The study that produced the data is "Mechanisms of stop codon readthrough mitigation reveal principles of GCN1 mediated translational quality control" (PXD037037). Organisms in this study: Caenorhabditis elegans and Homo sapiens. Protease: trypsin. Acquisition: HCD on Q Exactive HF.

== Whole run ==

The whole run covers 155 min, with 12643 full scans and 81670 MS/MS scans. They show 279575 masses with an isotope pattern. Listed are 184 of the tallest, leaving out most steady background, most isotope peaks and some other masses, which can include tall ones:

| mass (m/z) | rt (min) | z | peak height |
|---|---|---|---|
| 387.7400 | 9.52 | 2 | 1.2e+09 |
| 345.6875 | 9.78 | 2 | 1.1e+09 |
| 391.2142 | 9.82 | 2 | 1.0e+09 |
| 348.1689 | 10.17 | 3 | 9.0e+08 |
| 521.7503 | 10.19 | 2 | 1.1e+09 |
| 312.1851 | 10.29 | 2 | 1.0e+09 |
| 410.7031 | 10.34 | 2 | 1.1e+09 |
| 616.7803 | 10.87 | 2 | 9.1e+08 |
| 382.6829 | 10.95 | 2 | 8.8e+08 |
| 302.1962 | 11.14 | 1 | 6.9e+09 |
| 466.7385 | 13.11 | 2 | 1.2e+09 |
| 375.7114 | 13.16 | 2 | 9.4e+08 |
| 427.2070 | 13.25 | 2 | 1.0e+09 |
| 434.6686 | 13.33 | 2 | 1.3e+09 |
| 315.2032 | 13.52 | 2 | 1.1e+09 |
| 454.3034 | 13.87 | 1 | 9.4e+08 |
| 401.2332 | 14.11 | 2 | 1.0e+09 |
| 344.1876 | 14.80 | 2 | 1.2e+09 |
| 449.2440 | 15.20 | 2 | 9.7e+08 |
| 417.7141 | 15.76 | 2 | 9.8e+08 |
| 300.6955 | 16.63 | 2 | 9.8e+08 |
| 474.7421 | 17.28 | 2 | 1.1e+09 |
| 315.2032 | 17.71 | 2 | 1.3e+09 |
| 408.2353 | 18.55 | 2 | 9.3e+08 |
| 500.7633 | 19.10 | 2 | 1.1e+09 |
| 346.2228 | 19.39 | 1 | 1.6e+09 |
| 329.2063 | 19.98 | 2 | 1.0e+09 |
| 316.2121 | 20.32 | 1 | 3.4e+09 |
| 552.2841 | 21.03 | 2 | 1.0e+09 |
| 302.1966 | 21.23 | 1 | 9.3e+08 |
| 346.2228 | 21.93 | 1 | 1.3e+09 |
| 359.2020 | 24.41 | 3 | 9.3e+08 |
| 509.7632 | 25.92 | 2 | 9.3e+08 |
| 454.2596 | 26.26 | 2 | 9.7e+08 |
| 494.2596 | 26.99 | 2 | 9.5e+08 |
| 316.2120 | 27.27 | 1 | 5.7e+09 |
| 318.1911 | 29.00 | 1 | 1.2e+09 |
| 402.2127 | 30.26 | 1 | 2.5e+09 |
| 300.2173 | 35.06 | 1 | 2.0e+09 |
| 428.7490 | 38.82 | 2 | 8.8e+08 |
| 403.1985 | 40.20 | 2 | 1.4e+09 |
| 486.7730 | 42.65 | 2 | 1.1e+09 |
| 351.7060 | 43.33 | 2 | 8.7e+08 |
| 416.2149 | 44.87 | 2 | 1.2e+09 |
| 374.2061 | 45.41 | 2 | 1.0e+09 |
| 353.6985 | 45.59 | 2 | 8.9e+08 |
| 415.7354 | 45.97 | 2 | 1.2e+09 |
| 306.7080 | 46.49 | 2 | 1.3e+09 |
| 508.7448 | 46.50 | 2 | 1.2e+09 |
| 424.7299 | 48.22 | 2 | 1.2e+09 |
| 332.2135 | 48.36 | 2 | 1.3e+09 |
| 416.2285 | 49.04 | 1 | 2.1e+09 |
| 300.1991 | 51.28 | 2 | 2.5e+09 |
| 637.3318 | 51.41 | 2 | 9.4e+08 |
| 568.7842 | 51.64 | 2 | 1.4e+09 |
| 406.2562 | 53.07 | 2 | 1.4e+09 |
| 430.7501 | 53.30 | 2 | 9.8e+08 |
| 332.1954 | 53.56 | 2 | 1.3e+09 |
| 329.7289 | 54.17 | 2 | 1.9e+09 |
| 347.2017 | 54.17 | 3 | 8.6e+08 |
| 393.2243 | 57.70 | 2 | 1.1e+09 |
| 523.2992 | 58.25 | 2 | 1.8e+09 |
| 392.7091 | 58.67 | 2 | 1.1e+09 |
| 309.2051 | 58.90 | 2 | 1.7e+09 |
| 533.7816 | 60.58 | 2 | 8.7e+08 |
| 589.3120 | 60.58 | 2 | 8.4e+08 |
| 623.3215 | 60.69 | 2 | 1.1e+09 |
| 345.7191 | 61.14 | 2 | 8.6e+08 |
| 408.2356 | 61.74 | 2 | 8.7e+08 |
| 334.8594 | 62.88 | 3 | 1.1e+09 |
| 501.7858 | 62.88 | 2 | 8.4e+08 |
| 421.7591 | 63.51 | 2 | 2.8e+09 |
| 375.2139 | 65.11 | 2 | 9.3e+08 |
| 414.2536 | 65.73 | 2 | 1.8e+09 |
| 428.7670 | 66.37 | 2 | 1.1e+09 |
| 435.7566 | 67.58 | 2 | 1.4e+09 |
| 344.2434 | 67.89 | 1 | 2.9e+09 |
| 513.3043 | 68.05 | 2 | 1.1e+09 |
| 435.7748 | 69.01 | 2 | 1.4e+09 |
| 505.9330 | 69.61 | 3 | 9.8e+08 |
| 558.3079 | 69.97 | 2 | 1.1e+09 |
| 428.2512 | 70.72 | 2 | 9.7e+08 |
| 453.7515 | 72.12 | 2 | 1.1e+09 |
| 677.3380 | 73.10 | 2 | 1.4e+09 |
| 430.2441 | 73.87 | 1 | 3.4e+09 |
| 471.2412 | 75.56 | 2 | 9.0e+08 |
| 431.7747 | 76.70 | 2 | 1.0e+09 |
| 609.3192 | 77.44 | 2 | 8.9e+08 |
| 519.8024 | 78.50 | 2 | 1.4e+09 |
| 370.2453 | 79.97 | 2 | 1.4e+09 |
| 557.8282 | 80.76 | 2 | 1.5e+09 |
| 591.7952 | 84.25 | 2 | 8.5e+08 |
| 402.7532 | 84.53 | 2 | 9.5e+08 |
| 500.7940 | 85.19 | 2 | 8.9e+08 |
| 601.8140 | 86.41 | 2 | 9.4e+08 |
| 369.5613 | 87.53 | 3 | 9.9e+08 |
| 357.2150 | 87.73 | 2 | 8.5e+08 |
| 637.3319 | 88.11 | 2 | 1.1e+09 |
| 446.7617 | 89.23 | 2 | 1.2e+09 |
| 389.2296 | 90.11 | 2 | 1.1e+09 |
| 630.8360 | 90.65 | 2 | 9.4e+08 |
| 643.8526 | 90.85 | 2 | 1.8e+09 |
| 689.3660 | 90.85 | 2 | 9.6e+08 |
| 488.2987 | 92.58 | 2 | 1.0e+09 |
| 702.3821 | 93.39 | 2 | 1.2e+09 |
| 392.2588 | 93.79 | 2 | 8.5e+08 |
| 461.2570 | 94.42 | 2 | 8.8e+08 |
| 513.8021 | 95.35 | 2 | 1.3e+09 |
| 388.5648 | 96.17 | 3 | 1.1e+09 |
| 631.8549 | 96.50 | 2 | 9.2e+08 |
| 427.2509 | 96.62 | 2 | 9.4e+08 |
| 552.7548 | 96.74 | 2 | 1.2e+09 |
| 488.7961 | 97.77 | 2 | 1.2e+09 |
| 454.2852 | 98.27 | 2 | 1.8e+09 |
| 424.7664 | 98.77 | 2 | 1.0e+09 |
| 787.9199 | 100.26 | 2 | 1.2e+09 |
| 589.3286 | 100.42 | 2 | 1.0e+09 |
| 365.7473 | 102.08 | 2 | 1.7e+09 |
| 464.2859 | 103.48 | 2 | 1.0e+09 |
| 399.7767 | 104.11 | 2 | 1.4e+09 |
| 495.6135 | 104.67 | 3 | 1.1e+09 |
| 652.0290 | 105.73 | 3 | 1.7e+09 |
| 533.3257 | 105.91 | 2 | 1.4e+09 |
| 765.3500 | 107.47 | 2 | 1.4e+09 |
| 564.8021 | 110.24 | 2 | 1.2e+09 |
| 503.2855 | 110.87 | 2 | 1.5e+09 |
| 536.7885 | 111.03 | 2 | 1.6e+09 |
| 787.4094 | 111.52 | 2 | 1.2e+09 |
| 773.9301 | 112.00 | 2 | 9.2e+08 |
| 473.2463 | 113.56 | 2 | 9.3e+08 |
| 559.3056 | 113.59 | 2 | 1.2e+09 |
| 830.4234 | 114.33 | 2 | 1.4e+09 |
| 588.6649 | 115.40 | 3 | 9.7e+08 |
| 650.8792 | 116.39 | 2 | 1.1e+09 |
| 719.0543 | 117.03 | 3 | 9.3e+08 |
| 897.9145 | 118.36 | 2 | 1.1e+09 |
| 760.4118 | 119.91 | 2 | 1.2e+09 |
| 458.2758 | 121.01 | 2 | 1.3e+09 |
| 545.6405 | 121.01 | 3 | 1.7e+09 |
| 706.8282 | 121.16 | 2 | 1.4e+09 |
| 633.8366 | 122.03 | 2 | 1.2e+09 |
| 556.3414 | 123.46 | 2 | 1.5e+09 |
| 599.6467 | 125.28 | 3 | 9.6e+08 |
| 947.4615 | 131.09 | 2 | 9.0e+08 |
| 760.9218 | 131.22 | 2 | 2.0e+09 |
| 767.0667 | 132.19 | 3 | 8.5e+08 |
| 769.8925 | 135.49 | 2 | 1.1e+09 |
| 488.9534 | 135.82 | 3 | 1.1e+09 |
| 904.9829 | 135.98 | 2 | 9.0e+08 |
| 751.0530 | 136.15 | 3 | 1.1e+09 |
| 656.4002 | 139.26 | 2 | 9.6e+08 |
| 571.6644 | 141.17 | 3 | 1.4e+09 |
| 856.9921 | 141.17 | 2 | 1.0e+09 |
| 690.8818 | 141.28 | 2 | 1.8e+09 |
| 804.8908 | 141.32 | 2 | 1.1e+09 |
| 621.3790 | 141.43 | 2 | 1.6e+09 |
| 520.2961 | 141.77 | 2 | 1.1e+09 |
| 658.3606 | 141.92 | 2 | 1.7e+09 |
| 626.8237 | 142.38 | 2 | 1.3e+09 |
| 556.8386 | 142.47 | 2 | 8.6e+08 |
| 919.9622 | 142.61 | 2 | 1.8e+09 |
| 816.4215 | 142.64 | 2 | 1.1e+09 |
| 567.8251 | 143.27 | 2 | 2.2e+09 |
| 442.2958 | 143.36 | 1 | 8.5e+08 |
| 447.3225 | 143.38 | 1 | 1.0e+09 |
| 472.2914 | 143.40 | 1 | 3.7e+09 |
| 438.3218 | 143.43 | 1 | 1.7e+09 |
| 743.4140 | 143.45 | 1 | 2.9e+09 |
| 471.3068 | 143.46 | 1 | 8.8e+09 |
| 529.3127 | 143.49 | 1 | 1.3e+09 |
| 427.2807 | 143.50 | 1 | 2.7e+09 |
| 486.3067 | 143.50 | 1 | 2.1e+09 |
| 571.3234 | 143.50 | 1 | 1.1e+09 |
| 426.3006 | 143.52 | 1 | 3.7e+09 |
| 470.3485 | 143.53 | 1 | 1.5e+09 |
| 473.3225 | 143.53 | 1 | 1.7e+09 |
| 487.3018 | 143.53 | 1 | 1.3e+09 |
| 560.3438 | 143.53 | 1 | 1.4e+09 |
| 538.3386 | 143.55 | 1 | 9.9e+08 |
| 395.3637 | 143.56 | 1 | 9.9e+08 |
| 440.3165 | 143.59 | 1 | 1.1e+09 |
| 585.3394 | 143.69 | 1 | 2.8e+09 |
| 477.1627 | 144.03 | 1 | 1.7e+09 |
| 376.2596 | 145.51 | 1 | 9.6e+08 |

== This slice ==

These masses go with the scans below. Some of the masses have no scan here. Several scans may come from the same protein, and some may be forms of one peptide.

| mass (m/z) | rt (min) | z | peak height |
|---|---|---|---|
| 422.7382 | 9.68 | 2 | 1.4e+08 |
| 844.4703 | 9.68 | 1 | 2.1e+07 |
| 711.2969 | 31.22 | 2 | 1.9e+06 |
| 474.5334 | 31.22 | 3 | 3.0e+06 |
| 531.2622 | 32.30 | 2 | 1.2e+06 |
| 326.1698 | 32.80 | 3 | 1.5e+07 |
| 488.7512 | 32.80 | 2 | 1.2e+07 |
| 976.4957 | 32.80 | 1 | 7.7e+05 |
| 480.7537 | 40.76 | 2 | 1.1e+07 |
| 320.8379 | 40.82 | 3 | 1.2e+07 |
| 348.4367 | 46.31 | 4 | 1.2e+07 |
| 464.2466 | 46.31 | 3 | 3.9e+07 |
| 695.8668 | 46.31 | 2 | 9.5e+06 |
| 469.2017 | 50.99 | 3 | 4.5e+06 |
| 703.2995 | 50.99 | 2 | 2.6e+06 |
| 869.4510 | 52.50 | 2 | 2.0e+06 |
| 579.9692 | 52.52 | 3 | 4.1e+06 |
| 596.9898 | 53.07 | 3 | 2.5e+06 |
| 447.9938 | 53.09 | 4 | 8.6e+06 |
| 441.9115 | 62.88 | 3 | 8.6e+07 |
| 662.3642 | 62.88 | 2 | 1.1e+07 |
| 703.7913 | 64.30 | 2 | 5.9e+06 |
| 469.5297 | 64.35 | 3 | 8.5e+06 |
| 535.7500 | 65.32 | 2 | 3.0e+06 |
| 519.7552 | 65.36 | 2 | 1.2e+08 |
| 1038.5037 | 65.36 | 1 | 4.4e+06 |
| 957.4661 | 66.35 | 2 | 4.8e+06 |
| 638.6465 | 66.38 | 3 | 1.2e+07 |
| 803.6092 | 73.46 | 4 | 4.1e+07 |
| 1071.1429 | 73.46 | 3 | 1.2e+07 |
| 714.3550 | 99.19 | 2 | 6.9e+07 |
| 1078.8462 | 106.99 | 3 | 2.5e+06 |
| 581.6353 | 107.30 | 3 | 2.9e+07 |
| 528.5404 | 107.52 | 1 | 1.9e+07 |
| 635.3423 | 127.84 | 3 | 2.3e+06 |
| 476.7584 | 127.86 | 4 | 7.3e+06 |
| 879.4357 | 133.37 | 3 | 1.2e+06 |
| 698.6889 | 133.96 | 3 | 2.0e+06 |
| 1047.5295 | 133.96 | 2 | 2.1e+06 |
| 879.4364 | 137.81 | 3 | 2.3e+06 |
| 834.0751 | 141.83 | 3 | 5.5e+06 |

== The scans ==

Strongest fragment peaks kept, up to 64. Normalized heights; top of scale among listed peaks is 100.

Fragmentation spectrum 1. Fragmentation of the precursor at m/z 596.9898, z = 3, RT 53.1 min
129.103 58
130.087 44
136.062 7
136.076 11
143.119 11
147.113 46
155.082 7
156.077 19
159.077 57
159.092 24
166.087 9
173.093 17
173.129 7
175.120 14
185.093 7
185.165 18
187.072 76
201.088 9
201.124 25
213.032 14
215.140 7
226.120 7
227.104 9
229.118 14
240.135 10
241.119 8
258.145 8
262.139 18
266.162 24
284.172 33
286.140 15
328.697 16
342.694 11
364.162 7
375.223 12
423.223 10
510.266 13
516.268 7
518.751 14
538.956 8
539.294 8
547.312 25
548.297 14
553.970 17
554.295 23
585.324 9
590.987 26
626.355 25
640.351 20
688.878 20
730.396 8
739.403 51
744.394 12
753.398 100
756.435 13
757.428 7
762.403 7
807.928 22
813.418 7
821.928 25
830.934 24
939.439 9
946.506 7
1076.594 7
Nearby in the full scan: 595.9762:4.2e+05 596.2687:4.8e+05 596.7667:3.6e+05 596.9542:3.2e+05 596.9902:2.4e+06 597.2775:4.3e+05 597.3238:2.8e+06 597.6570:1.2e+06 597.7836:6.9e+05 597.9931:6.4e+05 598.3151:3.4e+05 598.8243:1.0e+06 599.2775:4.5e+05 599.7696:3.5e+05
Sequences that fit:
1. EIRREPLAQWPEHK (probable)
Source protein: Vitellogenin-6 (vit-6, P18948)
Fragment matches:
147.11,y1
284.17,y2
510.27,y4
342.69,b5^2+
547.31,b9^2+
640.35,b10^2+
688.88,b11^2+
753.40,b12^2+
821.93,b13^2+
129.10,y1-H2O
130.09,y1-NH3
266.16,y2-H2O
1076.59,b9-NH3
744.39,b12-H2O^2+
813.42,b13-NH3^2+
215.14,a2
590.99,parent-H2O^3+
364.16,PEH internal
159.09,imm. W

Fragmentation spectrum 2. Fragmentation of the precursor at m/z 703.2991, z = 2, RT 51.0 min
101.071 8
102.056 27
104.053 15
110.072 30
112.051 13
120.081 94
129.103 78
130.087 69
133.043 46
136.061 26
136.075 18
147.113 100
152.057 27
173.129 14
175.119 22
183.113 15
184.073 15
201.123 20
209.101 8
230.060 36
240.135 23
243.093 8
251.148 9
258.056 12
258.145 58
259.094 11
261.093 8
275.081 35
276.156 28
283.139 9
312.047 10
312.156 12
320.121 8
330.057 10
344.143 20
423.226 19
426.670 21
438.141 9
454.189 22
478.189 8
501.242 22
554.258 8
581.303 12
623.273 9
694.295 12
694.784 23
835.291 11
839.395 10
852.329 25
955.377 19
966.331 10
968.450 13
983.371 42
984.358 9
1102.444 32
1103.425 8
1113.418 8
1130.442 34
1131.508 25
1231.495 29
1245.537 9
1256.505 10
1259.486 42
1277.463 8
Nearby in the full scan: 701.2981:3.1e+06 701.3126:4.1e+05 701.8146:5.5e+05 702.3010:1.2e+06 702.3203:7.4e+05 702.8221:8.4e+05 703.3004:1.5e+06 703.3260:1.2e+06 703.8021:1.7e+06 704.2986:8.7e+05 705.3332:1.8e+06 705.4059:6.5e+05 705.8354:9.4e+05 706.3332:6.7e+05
Sequences that fit:
1. C[Carbamidomethyl]NYEREMFEK (confident)
Source protein: Vitellogenin-6 (vit-6, P18948)
Fragment matches:
147.11,y1
276.16,y2
423.23,y3
554.26,y4
839.40,y6
968.45,y7
1131.51,y8
1245.54,y9
623.27,y9^2+
275.08,b2
438.14,b3
852.33,b6
426.67,b6^2+
983.37,b7
1130.44,b8
1259.49,b9
129.10,y1-H2O
130.09,y1-NH3
258.15,y2-H2O
258.06,b2-NH3
835.29,b6-NH3
966.33,b7-NH3
1113.42,b8-NH3
133.04,a1
955.38,a7
1102.44,a8
694.30,parent-H2O^2+
694.78,parent-NH3^2+
102.06,imm. E
104.05,imm. M
120.08,imm. F
136.08,imm. Y

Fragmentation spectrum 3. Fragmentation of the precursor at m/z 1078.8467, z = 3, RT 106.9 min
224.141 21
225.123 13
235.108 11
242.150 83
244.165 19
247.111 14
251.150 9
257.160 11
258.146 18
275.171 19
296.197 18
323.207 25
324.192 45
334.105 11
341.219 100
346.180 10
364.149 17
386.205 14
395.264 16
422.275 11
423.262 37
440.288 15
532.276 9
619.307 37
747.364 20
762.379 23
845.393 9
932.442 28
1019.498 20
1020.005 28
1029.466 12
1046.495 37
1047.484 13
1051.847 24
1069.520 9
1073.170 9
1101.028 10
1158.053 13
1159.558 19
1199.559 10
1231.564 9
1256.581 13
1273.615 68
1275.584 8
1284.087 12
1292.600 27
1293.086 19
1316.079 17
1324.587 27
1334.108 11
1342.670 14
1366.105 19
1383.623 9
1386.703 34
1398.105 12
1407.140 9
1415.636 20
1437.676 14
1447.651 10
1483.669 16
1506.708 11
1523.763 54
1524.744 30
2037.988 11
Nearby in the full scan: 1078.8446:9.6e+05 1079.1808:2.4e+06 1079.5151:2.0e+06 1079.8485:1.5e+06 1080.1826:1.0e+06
Sequences that fit:
1. QLVVM[Oxidation]GEM[Oxidation]NYGENTIHININGQQSQEQK (confident)
Source protein: Vitellogenin-6 (vit-6, P18948)
Fragment matches:
275.17,y2
532.28,y4
619.31,y5
747.36,y6
932.44,y8
1046.50,y9
1159.56,y10
1273.62,y11
1386.70,y12
1523.76,y13
762.38,y13^2+
2037.99,y18
1019.50,y18^2+
1101.03,y19^2+
1158.05,y20^2+
1231.56,y21^2+
1324.59,y23^2+
1398.11,y24^2+
1447.65,y25^2+
242.15,b2
341.22,b3
440.29,b4
257.16,y2-H2O
258.15,y2-NH3
386.21,y3-H2O
1029.47,y9-NH3
1256.58,y11-NH3
1506.71,y13-NH3
1292.60,y23-CH4SO^2+
1316.08,y23-NH3^2+
224.14,b2-H2O
225.12,b2-NH3
323.21,b3-H2O
324.19,b3-NH3
422.28,b4-H2O
423.26,b4-NH3
1407.14,b25-H2O^2+
1073.17,parent-NH3^3+
247.11,VM[Oxidation] internal
251.15,IH internal
334.11,M[Oxidation]GE internal
346.18,VVM[Oxidation] internal
1020.01,y18^2+ isotope

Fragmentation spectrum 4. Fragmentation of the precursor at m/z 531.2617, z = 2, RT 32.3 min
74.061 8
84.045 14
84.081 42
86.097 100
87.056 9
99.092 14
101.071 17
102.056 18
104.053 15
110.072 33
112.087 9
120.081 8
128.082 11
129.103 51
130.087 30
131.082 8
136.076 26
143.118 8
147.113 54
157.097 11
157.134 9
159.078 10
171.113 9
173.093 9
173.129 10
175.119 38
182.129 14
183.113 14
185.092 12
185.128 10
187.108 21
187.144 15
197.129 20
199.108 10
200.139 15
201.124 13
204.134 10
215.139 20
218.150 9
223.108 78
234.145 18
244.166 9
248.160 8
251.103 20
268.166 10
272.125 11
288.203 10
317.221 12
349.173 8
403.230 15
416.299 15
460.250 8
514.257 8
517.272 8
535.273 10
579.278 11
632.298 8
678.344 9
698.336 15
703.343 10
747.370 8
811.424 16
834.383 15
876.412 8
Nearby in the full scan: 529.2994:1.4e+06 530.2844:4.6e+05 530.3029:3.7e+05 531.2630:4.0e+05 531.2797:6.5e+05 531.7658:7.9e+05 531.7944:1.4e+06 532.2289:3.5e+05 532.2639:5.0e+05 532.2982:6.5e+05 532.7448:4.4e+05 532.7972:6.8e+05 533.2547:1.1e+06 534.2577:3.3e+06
Sequences that fit:
1. SYLYK[Carboxymethyl]DSK (likely)
Source protein: Vitellogenin-6 (vit-6, P18948), if the peptide is right
Fragment matches:
147.11,y1
234.15,y2
349.17,y3
535.27,y4
698.34,y5
811.42,y6
251.10,b2
129.10,y1-H2O
130.09,y1-NH3
223.11,a2
84.08,imm. K-NH3
86.10,imm. L/I
136.08,imm. Y

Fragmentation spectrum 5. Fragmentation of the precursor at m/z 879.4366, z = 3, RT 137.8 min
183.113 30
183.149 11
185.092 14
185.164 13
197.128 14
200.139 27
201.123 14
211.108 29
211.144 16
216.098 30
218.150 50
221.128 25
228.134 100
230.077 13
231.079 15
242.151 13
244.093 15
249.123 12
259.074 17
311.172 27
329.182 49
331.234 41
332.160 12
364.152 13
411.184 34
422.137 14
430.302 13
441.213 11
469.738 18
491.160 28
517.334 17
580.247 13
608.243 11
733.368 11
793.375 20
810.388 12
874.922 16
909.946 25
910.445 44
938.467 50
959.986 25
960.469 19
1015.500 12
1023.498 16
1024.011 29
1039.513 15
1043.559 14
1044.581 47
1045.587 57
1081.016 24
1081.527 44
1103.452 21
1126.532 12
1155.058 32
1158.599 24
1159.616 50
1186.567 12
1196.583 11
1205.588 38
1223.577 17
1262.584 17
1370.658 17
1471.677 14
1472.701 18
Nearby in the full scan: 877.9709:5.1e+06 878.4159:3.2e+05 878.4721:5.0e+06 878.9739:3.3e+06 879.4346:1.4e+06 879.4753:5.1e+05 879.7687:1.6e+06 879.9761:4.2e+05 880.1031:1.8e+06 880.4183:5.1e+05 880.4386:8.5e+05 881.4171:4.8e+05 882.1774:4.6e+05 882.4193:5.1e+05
Sequences that fit: unassigned

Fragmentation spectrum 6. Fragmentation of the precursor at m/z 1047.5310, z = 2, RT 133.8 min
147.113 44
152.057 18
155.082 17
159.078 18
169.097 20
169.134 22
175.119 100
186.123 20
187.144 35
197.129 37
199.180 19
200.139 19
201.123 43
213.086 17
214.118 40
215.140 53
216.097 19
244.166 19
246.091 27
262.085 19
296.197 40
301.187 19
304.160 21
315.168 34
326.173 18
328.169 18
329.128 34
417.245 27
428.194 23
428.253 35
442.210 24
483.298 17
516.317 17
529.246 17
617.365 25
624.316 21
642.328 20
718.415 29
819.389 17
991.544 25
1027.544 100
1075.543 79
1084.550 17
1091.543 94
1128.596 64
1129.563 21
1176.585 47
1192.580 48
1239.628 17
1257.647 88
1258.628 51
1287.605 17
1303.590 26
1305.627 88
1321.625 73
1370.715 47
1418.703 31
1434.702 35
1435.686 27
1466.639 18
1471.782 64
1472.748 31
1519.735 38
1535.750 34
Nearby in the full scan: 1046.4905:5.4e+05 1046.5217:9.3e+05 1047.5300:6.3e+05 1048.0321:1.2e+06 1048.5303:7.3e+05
Sequences that fit:
1. LTVNMTIETPM[Oxidation]ETTVLER (confident)
Source protein: Vitellogenin-6 (vit-6, P18948)
Fragment matches:
175.12,y1
304.16,y2
417.25,y3
516.32,y4
617.37,y5
718.42,y6
1091.54,y9
1192.58,y10
1321.63,y11
1434.70,y12
1535.75,y13
215.14,b2
428.25,b4
1027.54,y9-CH4SO
1128.60,y10-CH4SO
1370.72,y12-CH4SO
197.13,b2-H2O
296.20,b3-H2O
642.33,b6-H2O
187.14,a2
315.17,TVN internal

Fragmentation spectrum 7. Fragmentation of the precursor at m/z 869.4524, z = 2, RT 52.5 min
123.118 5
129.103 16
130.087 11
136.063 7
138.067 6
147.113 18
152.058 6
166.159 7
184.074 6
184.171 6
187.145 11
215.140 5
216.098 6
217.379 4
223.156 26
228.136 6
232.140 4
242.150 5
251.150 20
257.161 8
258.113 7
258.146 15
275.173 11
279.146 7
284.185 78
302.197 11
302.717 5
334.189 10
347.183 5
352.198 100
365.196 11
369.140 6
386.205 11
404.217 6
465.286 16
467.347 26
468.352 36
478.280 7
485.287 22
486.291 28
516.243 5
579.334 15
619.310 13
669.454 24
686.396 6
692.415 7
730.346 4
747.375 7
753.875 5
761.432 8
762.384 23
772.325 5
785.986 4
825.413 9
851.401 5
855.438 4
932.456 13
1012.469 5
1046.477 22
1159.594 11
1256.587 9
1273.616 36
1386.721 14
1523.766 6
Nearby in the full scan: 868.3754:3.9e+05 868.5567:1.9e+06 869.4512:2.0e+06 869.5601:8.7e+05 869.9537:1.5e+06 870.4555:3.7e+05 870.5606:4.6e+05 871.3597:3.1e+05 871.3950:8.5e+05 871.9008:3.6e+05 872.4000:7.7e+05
Compared with scan 3, this peptide measures about 1496.63 Da lighter. Recurring here: scan 3's y5, y6, y8, y9, y11, y12, y13 and y13^2+.
Sequences that fit:
1. TIHININGQQSQEQK (confident)
Source protein: Vitellogenin-6 (vit-6, P18948)
Fragment matches:
147.11,y1
275.17,y2
404.22,y3
619.31,y5
747.38,y6
932.46,y8
1046.48,y9
1159.59,y10
1273.62,y11
1386.72,y12
1523.77,y13
762.38,y13^2+
215.14,b2
352.20,b3
465.29,b4
579.33,b5
692.42,b6
129.10,y1-H2O
130.09,y1-NH3
257.16,y2-H2O
258.15,y2-NH3
386.21,y3-H2O
730.35,y6-NH3
1256.59,y11-NH3
753.88,y13-NH3^2+
334.19,b3-H2O
187.15,a2
216.10,QS internal
223.16,IH-CO internal
228.14,IN internal
251.15,IH internal
365.20,HIN internal
478.28,IHIN internal

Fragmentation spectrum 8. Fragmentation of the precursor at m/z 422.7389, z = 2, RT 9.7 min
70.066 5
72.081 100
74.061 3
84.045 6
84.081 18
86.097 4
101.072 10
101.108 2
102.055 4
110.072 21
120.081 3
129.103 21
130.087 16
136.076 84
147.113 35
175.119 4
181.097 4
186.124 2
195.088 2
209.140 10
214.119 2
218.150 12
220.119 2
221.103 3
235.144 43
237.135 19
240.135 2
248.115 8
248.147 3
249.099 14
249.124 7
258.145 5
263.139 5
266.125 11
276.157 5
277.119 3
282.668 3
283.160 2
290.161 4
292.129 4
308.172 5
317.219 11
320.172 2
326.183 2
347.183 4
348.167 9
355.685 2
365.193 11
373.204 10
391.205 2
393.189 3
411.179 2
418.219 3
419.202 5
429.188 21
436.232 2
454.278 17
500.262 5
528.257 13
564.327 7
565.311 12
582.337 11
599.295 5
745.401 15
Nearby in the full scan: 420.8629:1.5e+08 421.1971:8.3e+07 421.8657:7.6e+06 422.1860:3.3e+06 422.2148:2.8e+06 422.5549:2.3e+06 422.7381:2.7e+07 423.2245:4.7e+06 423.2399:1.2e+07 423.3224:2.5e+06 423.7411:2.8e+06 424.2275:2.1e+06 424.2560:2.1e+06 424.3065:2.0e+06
Sequences that fit:
1. VYQHVAK (confident)
Source protein: Vitellogenin-6 (vit-6, P18948)
Fragment matches:
147.11,y1
218.15,y2
317.22,y3
454.28,y4
582.34,y5
745.40,y6
373.20,y6^2+
263.14,b2
528.26,b4
129.10,y1-H2O
130.09,y1-NH3
565.31,y5-NH3
283.16,y5-NH3^2+
235.14,a2
500.26,a4
209.14,HV-CO internal
237.14,HV internal
266.13,QH internal
292.13,YQ internal
308.17,HVA internal
365.19,QHV internal
429.19,YQH internal
436.23,QHVA internal
72.08,imm. V
84.05,imm. Q-NH3
84.08,imm. K-NH3
101.07,imm. Q
101.11,imm. K
110.07,imm. H
136.08,imm. Y

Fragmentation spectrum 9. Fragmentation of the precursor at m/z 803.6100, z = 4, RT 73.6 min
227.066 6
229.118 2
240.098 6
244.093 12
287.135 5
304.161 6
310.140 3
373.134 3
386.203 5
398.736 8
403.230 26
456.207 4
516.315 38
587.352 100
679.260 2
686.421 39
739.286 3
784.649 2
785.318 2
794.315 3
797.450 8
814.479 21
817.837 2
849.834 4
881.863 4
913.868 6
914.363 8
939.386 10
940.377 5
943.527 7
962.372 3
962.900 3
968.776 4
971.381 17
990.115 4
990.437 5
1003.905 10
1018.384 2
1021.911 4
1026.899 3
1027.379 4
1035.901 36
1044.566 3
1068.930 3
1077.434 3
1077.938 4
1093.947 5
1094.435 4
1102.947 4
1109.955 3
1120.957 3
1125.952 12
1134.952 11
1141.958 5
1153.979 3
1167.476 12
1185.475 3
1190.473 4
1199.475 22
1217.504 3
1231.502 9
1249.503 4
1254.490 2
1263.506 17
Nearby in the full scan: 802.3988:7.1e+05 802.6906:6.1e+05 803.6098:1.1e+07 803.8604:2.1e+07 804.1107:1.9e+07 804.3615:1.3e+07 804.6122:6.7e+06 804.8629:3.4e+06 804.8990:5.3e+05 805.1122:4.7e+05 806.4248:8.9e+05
Sequences that fit:
1. DQEM[Oxidation]NYEESRREQDDEPTEQVAIVER (confident)
Source protein: Vitellogenin-6 (vit-6, P18948)
Fragment matches:
304.16,y2
403.23,y3
516.32,y4
587.35,y5
686.42,y6
814.48,y7
943.53,y8
1044.57,y9
990.12,y24^3+
244.09,b2
373.13,b3
913.87,b14^2+
971.38,b15^2+
1035.90,b16^2+
1134.95,b18^2+
1199.48,b19^2+
1263.51,b20^2+
287.14,y2-NH3
386.20,y3-NH3
797.45,y7-NH3
398.74,y7-H2O^2+
227.07,b2-NH3
962.37,b15-H2O^2+
1026.90,b16-H2O^2+
1027.38,b16-NH3^2+
1125.95,b18-H2O^2+
1190.47,b19-H2O^2+
1254.49,b20-H2O^2+
229.12,VE internal
456.21,PTEQ internal
914.36,b14^2+ isotope

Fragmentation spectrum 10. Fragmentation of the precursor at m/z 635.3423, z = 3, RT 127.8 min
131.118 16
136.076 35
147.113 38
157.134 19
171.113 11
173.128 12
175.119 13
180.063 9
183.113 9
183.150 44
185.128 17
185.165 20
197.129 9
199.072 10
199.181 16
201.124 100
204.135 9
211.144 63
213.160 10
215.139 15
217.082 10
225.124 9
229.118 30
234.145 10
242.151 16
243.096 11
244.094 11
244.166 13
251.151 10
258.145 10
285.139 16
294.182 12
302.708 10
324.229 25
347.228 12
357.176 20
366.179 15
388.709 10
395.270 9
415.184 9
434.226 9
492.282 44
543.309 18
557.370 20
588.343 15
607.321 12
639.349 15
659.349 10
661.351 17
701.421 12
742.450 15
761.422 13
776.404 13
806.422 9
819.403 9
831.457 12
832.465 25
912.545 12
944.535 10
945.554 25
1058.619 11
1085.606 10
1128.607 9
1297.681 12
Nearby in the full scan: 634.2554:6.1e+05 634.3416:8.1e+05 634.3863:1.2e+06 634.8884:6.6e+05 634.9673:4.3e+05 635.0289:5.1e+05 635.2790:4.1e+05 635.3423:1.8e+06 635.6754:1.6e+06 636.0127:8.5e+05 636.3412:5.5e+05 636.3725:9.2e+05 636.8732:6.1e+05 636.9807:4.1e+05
Sequences that fit:
1. LQDIHPDPLVHFPTFK (confident)
Source protein: 28S ribosomal protein S18-2, mitochondrial (mrps-18b, Q22470)
Fragment matches:
147.11,y1
294.18,y2
492.28,y4
639.35,y5
776.40,y6
388.71,y6^2+
1085.61,y9
543.31,y9^2+
1297.68,y11
242.15,b2
357.18,b3
607.32,b5
819.40,b7
1128.61,b10
225.12,b2-NH3
366.18,DIH internal
659.35,PDPLVH internal

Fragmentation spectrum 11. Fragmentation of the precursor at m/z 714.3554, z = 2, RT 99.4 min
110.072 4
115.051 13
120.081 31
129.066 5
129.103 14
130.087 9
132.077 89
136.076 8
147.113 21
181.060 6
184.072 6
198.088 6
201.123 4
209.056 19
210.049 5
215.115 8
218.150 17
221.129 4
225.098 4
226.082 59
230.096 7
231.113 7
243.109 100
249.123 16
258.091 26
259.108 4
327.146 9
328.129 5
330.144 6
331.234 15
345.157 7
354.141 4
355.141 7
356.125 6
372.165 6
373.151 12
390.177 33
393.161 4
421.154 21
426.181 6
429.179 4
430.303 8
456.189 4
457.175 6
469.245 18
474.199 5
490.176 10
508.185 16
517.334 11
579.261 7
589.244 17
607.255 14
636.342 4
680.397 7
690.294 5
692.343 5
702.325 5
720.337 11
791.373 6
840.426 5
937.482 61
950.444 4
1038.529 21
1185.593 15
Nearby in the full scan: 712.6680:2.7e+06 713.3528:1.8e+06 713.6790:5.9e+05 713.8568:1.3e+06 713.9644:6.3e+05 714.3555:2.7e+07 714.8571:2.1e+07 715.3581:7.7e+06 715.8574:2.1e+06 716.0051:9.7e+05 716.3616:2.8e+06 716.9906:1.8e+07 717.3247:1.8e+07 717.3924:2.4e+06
Sequences that fit:
1. NQFTPC[Carbamidomethyl]YSVLAK (confident)
Source protein: Vitellogenin-6 (vit-6, P18948)
Fragment matches:
147.11,y1
218.15,y2
331.23,y3
430.30,y4
517.33,y5
680.40,y6
840.43,y7
937.48,y8
469.25,y8^2+
1038.53,y9
1185.59,y10
243.11,b2
390.18,b3
129.10,y1-H2O
130.09,y1-NH3
201.12,y2-NH3
225.10,b2-H2O
226.08,b2-NH3
372.17,b3-H2O
373.15,b3-NH3
474.20,b4-NH3
215.12,a2
221.13,FT-CO internal
230.10,PC[Carbamidomethyl]-CO internal
231.11,FT-H2O internal
249.12,FT internal
258.09,PC[Carbamidomethyl] internal
421.15,PC[Carbamidomethyl]Y internal
508.19,PC[Carbamidomethyl]YS internal
607.26,PC[Carbamidomethyl]YSV internal
720.34,PC[Carbamidomethyl]YSVL internal
120.08,imm. F
136.08,imm. Y

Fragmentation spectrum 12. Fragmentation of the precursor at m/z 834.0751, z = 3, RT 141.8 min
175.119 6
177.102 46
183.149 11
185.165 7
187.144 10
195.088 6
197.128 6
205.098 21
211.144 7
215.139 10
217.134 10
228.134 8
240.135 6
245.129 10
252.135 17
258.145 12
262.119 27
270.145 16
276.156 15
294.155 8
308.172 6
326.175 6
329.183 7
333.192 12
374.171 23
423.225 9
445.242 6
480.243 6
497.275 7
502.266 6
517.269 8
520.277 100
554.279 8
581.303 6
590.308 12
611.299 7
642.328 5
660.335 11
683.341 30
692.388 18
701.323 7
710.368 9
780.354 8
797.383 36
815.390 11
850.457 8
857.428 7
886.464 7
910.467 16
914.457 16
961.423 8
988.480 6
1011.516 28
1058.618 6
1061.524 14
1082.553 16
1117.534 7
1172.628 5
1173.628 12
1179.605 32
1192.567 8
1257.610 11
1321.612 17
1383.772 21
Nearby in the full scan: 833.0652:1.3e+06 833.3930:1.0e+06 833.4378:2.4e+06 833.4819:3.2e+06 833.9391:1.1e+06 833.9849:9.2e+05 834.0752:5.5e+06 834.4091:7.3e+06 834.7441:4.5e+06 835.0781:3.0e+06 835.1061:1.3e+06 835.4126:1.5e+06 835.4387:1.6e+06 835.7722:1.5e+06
Sequences that fit:
1. GFGVM[Oxidation]LGHVFMEPATINYPFEK (confident)
Source protein: Probable NADH dehydrogenase [ubiquinone] iron-sulfur protein 8, mitochondrial (ndus-8, Q22619)
Fragment matches:
276.16,y2
423.23,y3
520.28,y4
683.34,y5
797.38,y6
910.47,y7
1011.52,y8
1082.55,y9
1179.61,y10
590.31,y10^2+
205.10,b2
262.12,b3
815.39,b8
914.46,b9
1061.52,b10
1192.57,b11
1321.61,b12
258.15,y2-H2O
502.27,y4-H2O
780.35,y6-NH3
581.30,y10-H2O^2+
988.48,y17-NH3^2+
850.46,b9-CH4SO
1257.61,b12-CH4SO
177.10,a2
886.46,a9
187.14,TI-CO internal
195.09,GH internal
197.13,TI-H2O internal
215.14,TI internal
217.13,PF-CO internal
228.13,IN internal
245.13,PF internal
252.14,PAT-H2O internal
270.15,PAT internal
294.16,GHV internal
308.17,LGH internal
329.18,TIN internal
374.17,PFE internal
497.28,PATIN internal
660.34,PATINY internal

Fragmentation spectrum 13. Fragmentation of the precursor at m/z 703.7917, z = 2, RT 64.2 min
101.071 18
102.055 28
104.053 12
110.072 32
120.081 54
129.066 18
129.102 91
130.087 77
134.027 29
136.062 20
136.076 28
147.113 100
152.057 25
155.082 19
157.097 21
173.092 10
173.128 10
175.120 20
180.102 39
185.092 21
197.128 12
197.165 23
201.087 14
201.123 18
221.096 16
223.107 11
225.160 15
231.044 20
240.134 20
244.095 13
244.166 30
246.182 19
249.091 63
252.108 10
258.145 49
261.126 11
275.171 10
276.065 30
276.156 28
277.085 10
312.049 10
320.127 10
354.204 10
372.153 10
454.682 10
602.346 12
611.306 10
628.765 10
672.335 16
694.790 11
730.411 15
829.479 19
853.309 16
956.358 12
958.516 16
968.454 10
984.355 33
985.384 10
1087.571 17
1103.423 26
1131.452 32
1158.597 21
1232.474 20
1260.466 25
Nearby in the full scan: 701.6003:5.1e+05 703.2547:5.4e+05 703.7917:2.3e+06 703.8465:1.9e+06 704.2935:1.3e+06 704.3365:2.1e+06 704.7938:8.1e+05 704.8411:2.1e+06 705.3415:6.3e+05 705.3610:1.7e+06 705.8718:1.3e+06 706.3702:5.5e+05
Relative to scan 2, the neutral mass is about 0.99 Da heavier. The peaks in common include scan 2's y1, y2 and y7. Shifted by that mass: scan 2's b2 to 276.07, b6 to 853.31, b7 to 984.36, b9 to 1260.47.
Sequences that fit:
1. C[Carbamidomethyl]N[Deamidated]YEREMFEK (confident)
Source protein: Vitellogenin-6 (vit-6, P18948)
Fragment matches:
147.11,y1
276.16,y2
968.45,y7
276.07,b2
853.31,b6
984.36,b7
1260.47,b9
129.10,y1-H2O
130.09,y1-NH3
258.15,y2-H2O
956.36,a7
1232.47,a9
694.79,parent-H2O^2+
102.06,imm. E
104.05,imm. M
120.08,imm. F
136.08,imm. Y

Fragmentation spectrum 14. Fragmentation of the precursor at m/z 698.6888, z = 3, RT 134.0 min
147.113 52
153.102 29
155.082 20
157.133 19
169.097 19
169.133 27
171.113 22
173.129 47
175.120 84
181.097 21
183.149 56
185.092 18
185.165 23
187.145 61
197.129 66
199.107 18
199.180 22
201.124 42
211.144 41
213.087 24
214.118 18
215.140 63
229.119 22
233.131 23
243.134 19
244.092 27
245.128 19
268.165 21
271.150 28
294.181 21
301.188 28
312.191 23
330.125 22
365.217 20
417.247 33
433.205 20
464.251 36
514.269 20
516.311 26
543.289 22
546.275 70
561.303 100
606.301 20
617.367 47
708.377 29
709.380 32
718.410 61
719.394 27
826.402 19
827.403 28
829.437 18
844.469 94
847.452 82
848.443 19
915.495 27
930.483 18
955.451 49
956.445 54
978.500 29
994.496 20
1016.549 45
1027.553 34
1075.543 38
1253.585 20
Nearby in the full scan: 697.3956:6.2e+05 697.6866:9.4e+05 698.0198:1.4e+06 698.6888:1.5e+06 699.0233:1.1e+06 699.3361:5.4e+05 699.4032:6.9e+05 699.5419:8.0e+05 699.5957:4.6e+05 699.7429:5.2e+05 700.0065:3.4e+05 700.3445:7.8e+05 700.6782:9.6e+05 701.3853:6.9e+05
The same neutral mass as scan 6, at another charge and at about the same time. A modification may sit on another residue here, which would move the fragments between the two sites. Recurring here: scan 6's b2, y1, y3, y4, y5 and y6.
Sequences that fit:
1. LTVNM[Oxidation]TIETPMETTVLER (likely)
2. LTVNMTIETPM[Oxidation]ETTVLER (unlikely)
The fragments leave the site open.
Source protein: Vitellogenin-6 (vit-6, P18948)
Fragment matches, assuming the first:
175.12,y1
417.25,y3
516.31,y4
617.37,y5
718.41,y6
847.45,y7
978.50,y8
1075.54,y9
215.14,b2
829.44,y7-H2O
197.13,b2-H2O
187.15,a2

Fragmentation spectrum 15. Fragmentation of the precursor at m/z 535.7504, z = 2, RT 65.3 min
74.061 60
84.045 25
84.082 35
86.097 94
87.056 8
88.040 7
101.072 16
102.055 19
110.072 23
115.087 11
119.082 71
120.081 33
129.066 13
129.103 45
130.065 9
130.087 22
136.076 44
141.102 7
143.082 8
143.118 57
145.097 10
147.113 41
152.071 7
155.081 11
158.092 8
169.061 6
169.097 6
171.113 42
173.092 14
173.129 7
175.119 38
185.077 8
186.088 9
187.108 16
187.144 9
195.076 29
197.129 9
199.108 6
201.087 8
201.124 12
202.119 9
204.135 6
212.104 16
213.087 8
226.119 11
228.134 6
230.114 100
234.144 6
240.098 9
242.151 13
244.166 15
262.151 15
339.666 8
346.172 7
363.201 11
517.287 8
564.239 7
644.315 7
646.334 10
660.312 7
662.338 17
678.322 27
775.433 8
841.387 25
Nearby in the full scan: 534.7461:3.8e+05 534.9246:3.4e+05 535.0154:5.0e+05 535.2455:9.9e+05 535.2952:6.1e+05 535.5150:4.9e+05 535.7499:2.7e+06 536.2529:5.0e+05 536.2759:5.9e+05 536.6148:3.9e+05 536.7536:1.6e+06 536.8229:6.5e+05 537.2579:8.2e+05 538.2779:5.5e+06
Sequences that fit:
1. TQYPW[Dioxidation]TSR (probable)
Source protein: Vitellogenin-6 (vit-6, P18948)
Fragment matches:
175.12,y1
262.15,y2
363.20,y3
678.32,y5
339.67,y5^2+
841.39,y6
230.11,b2
158.09,y1-NH3
346.17,y3-NH3
564.24,y4-NH3
660.31,y5-H2O
212.10,b2-H2O
213.09,b2-NH3
74.06,a1
202.12,a2
84.05,imm. Q-NH3
101.07,imm. Q
136.08,imm. Y

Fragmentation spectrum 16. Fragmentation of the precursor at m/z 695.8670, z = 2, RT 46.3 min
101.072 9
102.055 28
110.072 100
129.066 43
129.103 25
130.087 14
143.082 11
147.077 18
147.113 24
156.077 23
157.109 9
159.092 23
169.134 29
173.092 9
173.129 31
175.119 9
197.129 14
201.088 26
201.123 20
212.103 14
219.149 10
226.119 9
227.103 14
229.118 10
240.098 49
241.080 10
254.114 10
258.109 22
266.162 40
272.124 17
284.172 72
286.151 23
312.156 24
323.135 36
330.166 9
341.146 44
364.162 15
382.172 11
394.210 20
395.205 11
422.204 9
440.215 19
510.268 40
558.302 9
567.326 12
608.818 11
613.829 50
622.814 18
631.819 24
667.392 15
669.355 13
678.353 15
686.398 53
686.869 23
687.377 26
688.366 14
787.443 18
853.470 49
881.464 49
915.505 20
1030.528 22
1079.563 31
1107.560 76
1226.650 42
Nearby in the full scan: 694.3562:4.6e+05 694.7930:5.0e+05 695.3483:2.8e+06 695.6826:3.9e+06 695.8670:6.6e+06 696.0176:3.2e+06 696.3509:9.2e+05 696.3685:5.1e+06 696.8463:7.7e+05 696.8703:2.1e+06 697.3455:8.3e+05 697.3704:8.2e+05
Compared with scan 1, the neutral mass is about 398.23 Da lighter. The peaks in common include that scan's y1, y2 and y4. Moved by the same mass, divided by the ion's charge: scan 1's b13^2+ to 622.81 (b10^2+ here).
Sequences that fit:
1. REPLAQWPEHK (confident)
Source protein: Vitellogenin-6 (vit-6, P18948)
Fragment matches:
147.11,y1
284.17,y2
510.27,y4
286.15,b2
567.33,b5
881.46,b7
1107.56,b9
622.81,b10^2+
129.10,y1-H2O
130.09,y1-NH3
266.16,y2-H2O
395.21,y3-H2O
678.35,b6-NH3
853.47,a7
1079.56,a9
364.16,PEH internal
101.07,imm. Q
102.06,imm. E
110.07,imm. H
159.09,imm. W
Apparently also in the isolation window: EQTVEAAEPVDQTPTGQRK/3 at m/z 695.35, with b2 258.11, y6 686.40, y7 787.44, y8 915.51, y9 1030.53, y11 1226.65

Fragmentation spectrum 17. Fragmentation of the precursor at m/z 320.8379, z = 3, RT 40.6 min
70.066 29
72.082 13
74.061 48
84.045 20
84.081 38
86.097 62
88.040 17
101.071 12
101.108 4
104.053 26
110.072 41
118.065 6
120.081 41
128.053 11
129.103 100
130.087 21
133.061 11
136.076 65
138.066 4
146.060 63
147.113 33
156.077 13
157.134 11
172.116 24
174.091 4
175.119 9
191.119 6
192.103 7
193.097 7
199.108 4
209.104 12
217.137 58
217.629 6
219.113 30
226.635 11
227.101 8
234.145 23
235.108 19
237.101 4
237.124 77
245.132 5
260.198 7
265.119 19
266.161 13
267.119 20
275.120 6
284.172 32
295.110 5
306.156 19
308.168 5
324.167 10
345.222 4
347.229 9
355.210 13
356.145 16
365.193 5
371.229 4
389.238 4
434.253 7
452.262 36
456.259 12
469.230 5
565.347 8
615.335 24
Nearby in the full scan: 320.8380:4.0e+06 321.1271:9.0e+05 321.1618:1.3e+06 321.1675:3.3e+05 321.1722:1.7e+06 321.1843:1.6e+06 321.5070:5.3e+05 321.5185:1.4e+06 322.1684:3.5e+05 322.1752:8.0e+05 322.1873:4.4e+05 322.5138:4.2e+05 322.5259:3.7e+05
Sequences that fit:
1. TYMLPAHK (confident)
Source protein: Vitellogenin-6 (vit-6, P18948)
Fragment matches:
147.11,y1
74.06,y1^2+
284.17,y2
355.21,y3
452.26,y4
226.64,y4^2+
565.35,y5
265.12,b2
129.10,y1-H2O
130.09,y1-NH3
266.16,y2-H2O
434.25,y4-H2O
237.12,a2
209.10,AH internal
217.14,ML-CO internal
245.13,ML internal
267.12,YM-CO internal
295.11,YM internal
306.16,PAH internal
70.07,imm. P
84.08,imm. K-NH3
86.10,imm. L/I
101.11,imm. K
104.05,imm. M
110.07,imm. H
136.08,imm. Y

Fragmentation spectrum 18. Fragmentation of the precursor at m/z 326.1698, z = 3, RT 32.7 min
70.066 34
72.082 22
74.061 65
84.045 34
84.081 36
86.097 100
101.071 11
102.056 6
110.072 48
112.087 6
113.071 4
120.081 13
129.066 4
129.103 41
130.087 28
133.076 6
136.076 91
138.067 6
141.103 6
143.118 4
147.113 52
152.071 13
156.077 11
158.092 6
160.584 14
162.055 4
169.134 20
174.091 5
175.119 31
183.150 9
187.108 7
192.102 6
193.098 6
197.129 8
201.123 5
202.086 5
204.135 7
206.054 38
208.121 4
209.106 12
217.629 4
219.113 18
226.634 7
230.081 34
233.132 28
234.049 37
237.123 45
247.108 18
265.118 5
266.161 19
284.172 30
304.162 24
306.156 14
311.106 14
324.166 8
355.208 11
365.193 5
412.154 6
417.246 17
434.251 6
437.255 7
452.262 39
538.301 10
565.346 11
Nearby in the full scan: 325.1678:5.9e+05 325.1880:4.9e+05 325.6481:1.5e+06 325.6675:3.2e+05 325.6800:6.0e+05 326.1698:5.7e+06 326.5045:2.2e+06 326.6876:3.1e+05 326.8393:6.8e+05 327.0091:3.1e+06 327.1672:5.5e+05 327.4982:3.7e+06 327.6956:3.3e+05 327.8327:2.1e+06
Relative to scan 17, the neutral mass is about 16.00 Da heavier. The peaks in common include that scan's b2, y1, y1^2+, y2, y3, y4, y4^2+ and y5.
Sequences that fit:
1. TYM[Oxidation]LPAHK (confident)
Source protein: Vitellogenin-6 (vit-6, P18948)
Fragment matches:
147.11,y1
74.06,y1^2+
284.17,y2
355.21,y3
452.26,y4
226.63,y4^2+
565.35,y5
265.12,b2
412.15,b3
129.10,y1-H2O
130.09,y1-NH3
266.16,y2-H2O
434.25,y4-H2O
247.11,b2-H2O
237.12,a2
306.16,PAH internal
311.11,YM[Oxidation] internal
70.07,imm. P
84.08,imm. K-NH3
86.10,imm. L/I
110.07,imm. H
136.08,imm. Y

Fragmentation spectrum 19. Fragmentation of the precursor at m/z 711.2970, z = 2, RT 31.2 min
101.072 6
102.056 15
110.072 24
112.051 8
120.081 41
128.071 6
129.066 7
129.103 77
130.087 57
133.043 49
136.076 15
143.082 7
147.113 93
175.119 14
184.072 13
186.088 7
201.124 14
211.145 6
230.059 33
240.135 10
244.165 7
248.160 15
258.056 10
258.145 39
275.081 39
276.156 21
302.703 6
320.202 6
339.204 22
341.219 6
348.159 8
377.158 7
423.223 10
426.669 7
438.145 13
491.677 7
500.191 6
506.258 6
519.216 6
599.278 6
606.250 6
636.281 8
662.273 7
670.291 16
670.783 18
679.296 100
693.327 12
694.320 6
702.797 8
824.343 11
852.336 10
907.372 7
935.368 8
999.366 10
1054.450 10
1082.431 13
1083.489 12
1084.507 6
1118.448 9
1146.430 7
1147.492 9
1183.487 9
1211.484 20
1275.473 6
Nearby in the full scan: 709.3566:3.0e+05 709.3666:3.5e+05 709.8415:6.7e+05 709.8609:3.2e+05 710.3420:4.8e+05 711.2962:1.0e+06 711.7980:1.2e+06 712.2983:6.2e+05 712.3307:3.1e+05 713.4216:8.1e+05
Relative to scan 2, the neutral mass is about 16.00 Da heavier. The peaks in common include that scan's b2, b3, b6, b6^2+, y1, y2 and y3. Moved by the same mass: that scan's b7 to 999.37, b8 to 1146.43, b9 to 1275.47.
Sequences that fit:
1. C[Carbamidomethyl]NYEREM[Oxidation]FEK (confident)
Source protein: Vitellogenin-6 (vit-6, P18948)
Fragment matches:
147.11,y1
276.16,y2
423.22,y3
275.08,b2
438.15,b3
852.34,b6
426.67,b6^2+
999.37,b7
500.19,b7^2+
1146.43,b8
1275.47,b9
129.10,y1-H2O
130.09,y1-NH3
258.15,y2-H2O
506.26,y4-CH4SO
258.06,b2-NH3
935.37,b7-CH4SO
491.68,b7-NH3^2+
1082.43,b8-CH4SO
1211.48,b9-CH4SO
133.04,a1
1118.45,a8
679.30,parent-CH4SO^2+
102.06,imm. E
120.08,imm. F
136.08,imm. Y

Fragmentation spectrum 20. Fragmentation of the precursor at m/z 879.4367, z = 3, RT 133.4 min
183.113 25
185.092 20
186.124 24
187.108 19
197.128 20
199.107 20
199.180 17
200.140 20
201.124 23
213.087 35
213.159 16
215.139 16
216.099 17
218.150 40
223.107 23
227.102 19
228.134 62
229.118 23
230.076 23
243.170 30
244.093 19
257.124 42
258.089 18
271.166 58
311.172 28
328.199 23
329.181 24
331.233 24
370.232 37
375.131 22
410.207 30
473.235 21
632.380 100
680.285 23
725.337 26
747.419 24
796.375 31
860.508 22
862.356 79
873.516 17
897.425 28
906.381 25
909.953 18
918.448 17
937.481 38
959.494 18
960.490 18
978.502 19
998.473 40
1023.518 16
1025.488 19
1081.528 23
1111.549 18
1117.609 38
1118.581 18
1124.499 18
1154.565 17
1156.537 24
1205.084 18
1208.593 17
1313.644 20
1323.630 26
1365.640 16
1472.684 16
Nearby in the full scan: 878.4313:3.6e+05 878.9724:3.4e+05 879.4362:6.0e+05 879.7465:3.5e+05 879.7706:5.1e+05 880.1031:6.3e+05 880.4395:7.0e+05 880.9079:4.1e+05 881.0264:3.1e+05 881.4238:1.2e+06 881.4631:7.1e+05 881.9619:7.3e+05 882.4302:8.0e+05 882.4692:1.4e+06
Compared with scan 11, this peptide measures about 1208.59 Da heavier. The peaks in common include that scan's y2, y3 and y8.
Sequences that fit:
1. INTFDQVAYRN[Deamidated]QFTPC[Carbamidomethyl]YSVLAK (likely)
2. INTFDQVAYRNQ[Deamidated]FTPC[Carbamidomethyl]YSVLAK (unlikely)
The fragments leave the site open.
Source protein: Vitellogenin-6 (vit-6, P18948)
Fragment matches, assuming the first:
218.15,y2
331.23,y3
937.48,y8
1313.64,y11
909.95,y15^2+
959.49,y16^2+
1023.52,y17^2+
1154.57,y19^2+
1205.08,y20^2+
228.13,b2
329.18,b3
1208.59,b10
1323.63,b11
201.12,y2-NH3
311.17,b3-H2O
200.14,a2

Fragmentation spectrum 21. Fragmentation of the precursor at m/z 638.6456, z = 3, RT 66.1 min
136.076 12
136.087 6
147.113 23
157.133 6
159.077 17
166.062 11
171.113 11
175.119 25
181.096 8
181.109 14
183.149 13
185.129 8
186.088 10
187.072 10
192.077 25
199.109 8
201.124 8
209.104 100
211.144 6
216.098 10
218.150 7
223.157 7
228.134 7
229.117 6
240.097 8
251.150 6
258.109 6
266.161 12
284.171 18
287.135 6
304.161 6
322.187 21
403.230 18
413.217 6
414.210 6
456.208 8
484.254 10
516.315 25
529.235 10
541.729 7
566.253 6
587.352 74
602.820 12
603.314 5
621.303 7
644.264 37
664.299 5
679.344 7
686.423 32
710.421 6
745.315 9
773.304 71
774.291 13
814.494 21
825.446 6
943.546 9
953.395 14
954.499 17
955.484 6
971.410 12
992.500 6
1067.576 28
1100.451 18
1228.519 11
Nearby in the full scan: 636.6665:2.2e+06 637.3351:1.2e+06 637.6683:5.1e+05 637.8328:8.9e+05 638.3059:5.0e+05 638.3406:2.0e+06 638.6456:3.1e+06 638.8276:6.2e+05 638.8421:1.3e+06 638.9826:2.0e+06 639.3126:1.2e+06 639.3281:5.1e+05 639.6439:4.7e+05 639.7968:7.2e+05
Against scan 9, this peptide measures about 1297.50 Da lighter. Recurring here: scan 9's y2, y3, y4, y5 and y6.
Sequences that fit:
1. REQDDEPTEQVAIVER (confident)
Source protein: Vitellogenin-6 (vit-6, P18948)
Fragment matches:
175.12,y1
304.16,y2
403.23,y3
516.32,y4
587.35,y5
686.42,y6
414.21,b3
529.24,b4
644.26,b5
773.30,b6
971.41,b8
1100.45,b9
1228.52,b10
664.30,b11^2+
287.14,y2-NH3
953.40,b8-H2O
541.73,b9-H2O^2+
745.32,a6
157.13,AI-CO internal
171.11,VA internal
181.10,PT-H2O internal
185.13,AI internal
199.11,PT internal
201.12,VE-CO internal
228.13,QV internal
229.12,VE internal
240.10,EQ-H2O internal
258.11,EQ internal
456.21,PTEQ internal
Apparently also in the isolation window: AHIEDLLAEHK/2 at m/z 638.34, with y1 147.11, b2 209.10, y2 284.17, b3 322.19, y3 413.22, y4 484.25, b6 679.34, y6 710.42, y7 825.45, b9 992.50, y9 1067.58

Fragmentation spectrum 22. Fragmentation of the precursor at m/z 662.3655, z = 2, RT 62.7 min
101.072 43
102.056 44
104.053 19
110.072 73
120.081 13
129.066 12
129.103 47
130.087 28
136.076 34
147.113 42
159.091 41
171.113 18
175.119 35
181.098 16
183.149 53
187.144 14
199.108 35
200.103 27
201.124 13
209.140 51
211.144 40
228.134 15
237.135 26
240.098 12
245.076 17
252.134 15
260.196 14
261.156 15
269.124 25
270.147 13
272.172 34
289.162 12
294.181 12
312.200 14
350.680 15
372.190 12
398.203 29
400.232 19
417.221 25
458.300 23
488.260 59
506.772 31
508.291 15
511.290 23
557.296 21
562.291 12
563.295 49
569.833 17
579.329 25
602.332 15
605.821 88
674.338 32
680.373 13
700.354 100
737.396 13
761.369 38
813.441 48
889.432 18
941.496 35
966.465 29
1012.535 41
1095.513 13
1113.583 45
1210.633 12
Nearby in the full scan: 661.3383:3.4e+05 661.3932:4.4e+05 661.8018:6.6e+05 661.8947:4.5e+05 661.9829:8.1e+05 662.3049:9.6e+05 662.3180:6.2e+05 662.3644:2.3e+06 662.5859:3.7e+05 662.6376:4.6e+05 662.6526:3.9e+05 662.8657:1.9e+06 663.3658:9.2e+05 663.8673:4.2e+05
Sequences that fit:
1. LPTAQIHYQPR (confident)
Source protein: Vitellogenin-6 (vit-6, P18948)
Fragment matches:
175.12,y1
272.17,y2
400.23,y3
563.30,y4
700.35,y5
350.68,y5^2+
813.44,y6
941.50,y7
1012.54,y8
506.77,y8^2+
1113.58,y9
557.30,y9^2+
1210.63,y10
605.82,y10^2+
211.14,b2
511.29,b5
294.18,b3-H2O
183.15,a2
171.11,PT-CO internal
181.10,PT-H2O internal
199.11,PT internal
200.10,AQ internal
252.13,PTA-H2O internal
270.15,PTA internal
398.20,PTAQ internal
101.07,imm. Q
110.07,imm. H
136.08,imm. Y

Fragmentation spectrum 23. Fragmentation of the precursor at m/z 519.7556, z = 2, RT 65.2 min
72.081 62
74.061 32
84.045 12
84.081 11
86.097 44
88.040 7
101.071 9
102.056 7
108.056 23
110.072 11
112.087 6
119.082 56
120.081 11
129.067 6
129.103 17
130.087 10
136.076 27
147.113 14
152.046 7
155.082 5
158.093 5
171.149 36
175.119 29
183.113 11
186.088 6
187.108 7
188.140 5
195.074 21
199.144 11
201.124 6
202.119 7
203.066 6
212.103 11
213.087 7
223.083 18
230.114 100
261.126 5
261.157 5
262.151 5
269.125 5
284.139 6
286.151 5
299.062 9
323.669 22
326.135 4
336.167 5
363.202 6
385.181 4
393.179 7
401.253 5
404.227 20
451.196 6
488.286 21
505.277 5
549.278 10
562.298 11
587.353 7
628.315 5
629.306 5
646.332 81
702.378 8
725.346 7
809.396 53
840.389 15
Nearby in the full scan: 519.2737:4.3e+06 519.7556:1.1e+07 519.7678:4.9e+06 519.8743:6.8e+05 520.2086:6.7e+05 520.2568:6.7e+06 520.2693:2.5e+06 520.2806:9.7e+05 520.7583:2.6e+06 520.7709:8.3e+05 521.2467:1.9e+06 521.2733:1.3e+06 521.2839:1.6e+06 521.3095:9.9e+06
Compared with scan 15, this peptide measures about 31.99 Da lighter. Shared peaks include that scan's b2, y1, y2 and y3. Moved by the same mass, divided by the ion's charge: scan 15's y5 to 646.33, y5^2+ to 323.67, y6 to 809.40.
Sequences that fit:
1. TQYPWTSR (confident)
Source protein: Vitellogenin-6 (vit-6, P18948)
Fragment matches:
175.12,y1
262.15,y2
363.20,y3
549.28,y4
646.33,y5
323.67,y5^2+
809.40,y6
230.11,b2
393.18,b3
158.09,y1-NH3
628.32,y5-H2O
629.31,y5-NH3
212.10,b2-H2O
213.09,b2-NH3
74.06,a1
202.12,a2
261.13,YP internal
284.14,PW internal
84.05,imm. Q-NH3
101.07,imm. Q
112.09,imm. R-NH3
136.08,imm. Y

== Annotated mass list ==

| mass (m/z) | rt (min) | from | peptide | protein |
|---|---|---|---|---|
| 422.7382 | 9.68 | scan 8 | VYQHVAK | vit-6 |
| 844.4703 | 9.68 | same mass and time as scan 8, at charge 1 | VYQHVAK | vit-6 |
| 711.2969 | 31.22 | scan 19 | C[Carbamidomethyl]NYEREM[Oxidation]FEK | vit-6 |
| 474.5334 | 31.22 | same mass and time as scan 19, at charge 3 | C[Carbamidomethyl]NYEREM[Oxidation]FEK | vit-6 |
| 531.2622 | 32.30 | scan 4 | SYLYK[Carboxymethyl]DSK (uncertain) | vit-6, if the peptide is right |
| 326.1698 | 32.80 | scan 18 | TYM[Oxidation]LPAHK | vit-6 |
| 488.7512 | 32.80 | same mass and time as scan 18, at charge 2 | TYM[Oxidation]LPAHK | vit-6 |
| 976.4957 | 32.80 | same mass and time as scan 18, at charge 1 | TYM[Oxidation]LPAHK | vit-6 |
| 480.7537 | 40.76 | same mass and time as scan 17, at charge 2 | TYMLPAHK | vit-6 |
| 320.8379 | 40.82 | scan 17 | TYMLPAHK | vit-6 |
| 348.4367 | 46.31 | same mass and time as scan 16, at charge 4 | REPLAQWPEHK | vit-6 |
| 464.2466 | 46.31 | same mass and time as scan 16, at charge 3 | REPLAQWPEHK | vit-6 |
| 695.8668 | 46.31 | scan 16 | REPLAQWPEHK | vit-6 |
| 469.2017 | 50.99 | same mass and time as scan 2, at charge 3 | C[Carbamidomethyl]NYEREMFEK | vit-6 |
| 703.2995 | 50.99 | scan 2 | C[Carbamidomethyl]NYEREMFEK | vit-6 |
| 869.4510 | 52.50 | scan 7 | TIHININGQQSQEQK | vit-6 |
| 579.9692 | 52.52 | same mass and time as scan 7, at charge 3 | TIHININGQQSQEQK | vit-6 |
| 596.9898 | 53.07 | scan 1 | EIRREPLAQWPEHK | vit-6 |
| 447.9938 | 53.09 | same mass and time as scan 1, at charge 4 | EIRREPLAQWPEHK | vit-6 |
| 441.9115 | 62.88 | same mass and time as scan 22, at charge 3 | LPTAQIHYQPR | vit-6 |
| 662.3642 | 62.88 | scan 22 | LPTAQIHYQPR | vit-6 |
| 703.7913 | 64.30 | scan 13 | C[Carbamidomethyl]N[Deamidated]YEREMFEK | vit-6 |
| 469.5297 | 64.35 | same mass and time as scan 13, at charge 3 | C[Carbamidomethyl]N[Deamidated]YEREMFEK | vit-6 |
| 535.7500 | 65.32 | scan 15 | TQYPW[Dioxidation]TSR | vit-6 |
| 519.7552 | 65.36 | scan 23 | TQYPWTSR | vit-6 |
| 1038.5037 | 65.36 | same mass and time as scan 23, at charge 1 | TQYPWTSR | vit-6 |
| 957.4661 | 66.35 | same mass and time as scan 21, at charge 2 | REQDDEPTEQVAIVER | vit-6 |
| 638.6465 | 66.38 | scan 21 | REQDDEPTEQVAIVER | vit-6 |
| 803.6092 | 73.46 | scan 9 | DQEM[Oxidation]NYEESRREQDDEPTEQVAIVER | vit-6 |
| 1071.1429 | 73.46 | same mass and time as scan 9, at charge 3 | DQEM[Oxidation]NYEESRREQDDEPTEQVAIVER | vit-6 |
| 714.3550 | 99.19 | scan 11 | NQFTPC[Carbamidomethyl]YSVLAK | vit-6 |
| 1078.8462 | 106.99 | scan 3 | QLVVM[Oxidation]GEM[Oxidation]NYGENTIHININGQQSQEQK | vit-6 |
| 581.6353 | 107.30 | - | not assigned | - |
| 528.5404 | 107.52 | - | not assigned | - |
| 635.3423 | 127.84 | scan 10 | LQDIHPDPLVHFPTFK | mrps-18b |
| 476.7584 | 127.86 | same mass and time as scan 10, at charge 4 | LQDIHPDPLVHFPTFK | mrps-18b |
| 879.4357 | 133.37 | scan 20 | INTFDQVAYRN[Deamidated]QFTPC[Carbamidomethyl]YSVLAK (site uncertain) | vit-6 |
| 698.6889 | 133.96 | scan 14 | LTVNM[Oxidation]TIETPMETTVLER (site uncertain) | vit-6 |
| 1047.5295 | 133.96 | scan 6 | LTVNMTIETPM[Oxidation]ETTVLER | vit-6 |
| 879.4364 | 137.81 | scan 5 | not assigned | - |
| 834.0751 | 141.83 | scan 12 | GFGVM[Oxidation]LGHVFMEPATINYPFEK | ndus-8 |

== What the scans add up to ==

- Scans 1, 2, 3, 6, 7, 8, 9, 11, 13, 14, 15, 16, 17, 18, 19, 20, 21, 22 and 23: 14 peptides of Vitellogenin-6 (vit-6, P18948). These scans cover residues 998-1005, 1110-1116, 1173-1200, 1253-1260, 1285-1302, 1309-1319, 1349-1370, 1514-1523, 1539-1564 and 1610-1623 of its 1651 residues. Scan 4 may belong here too.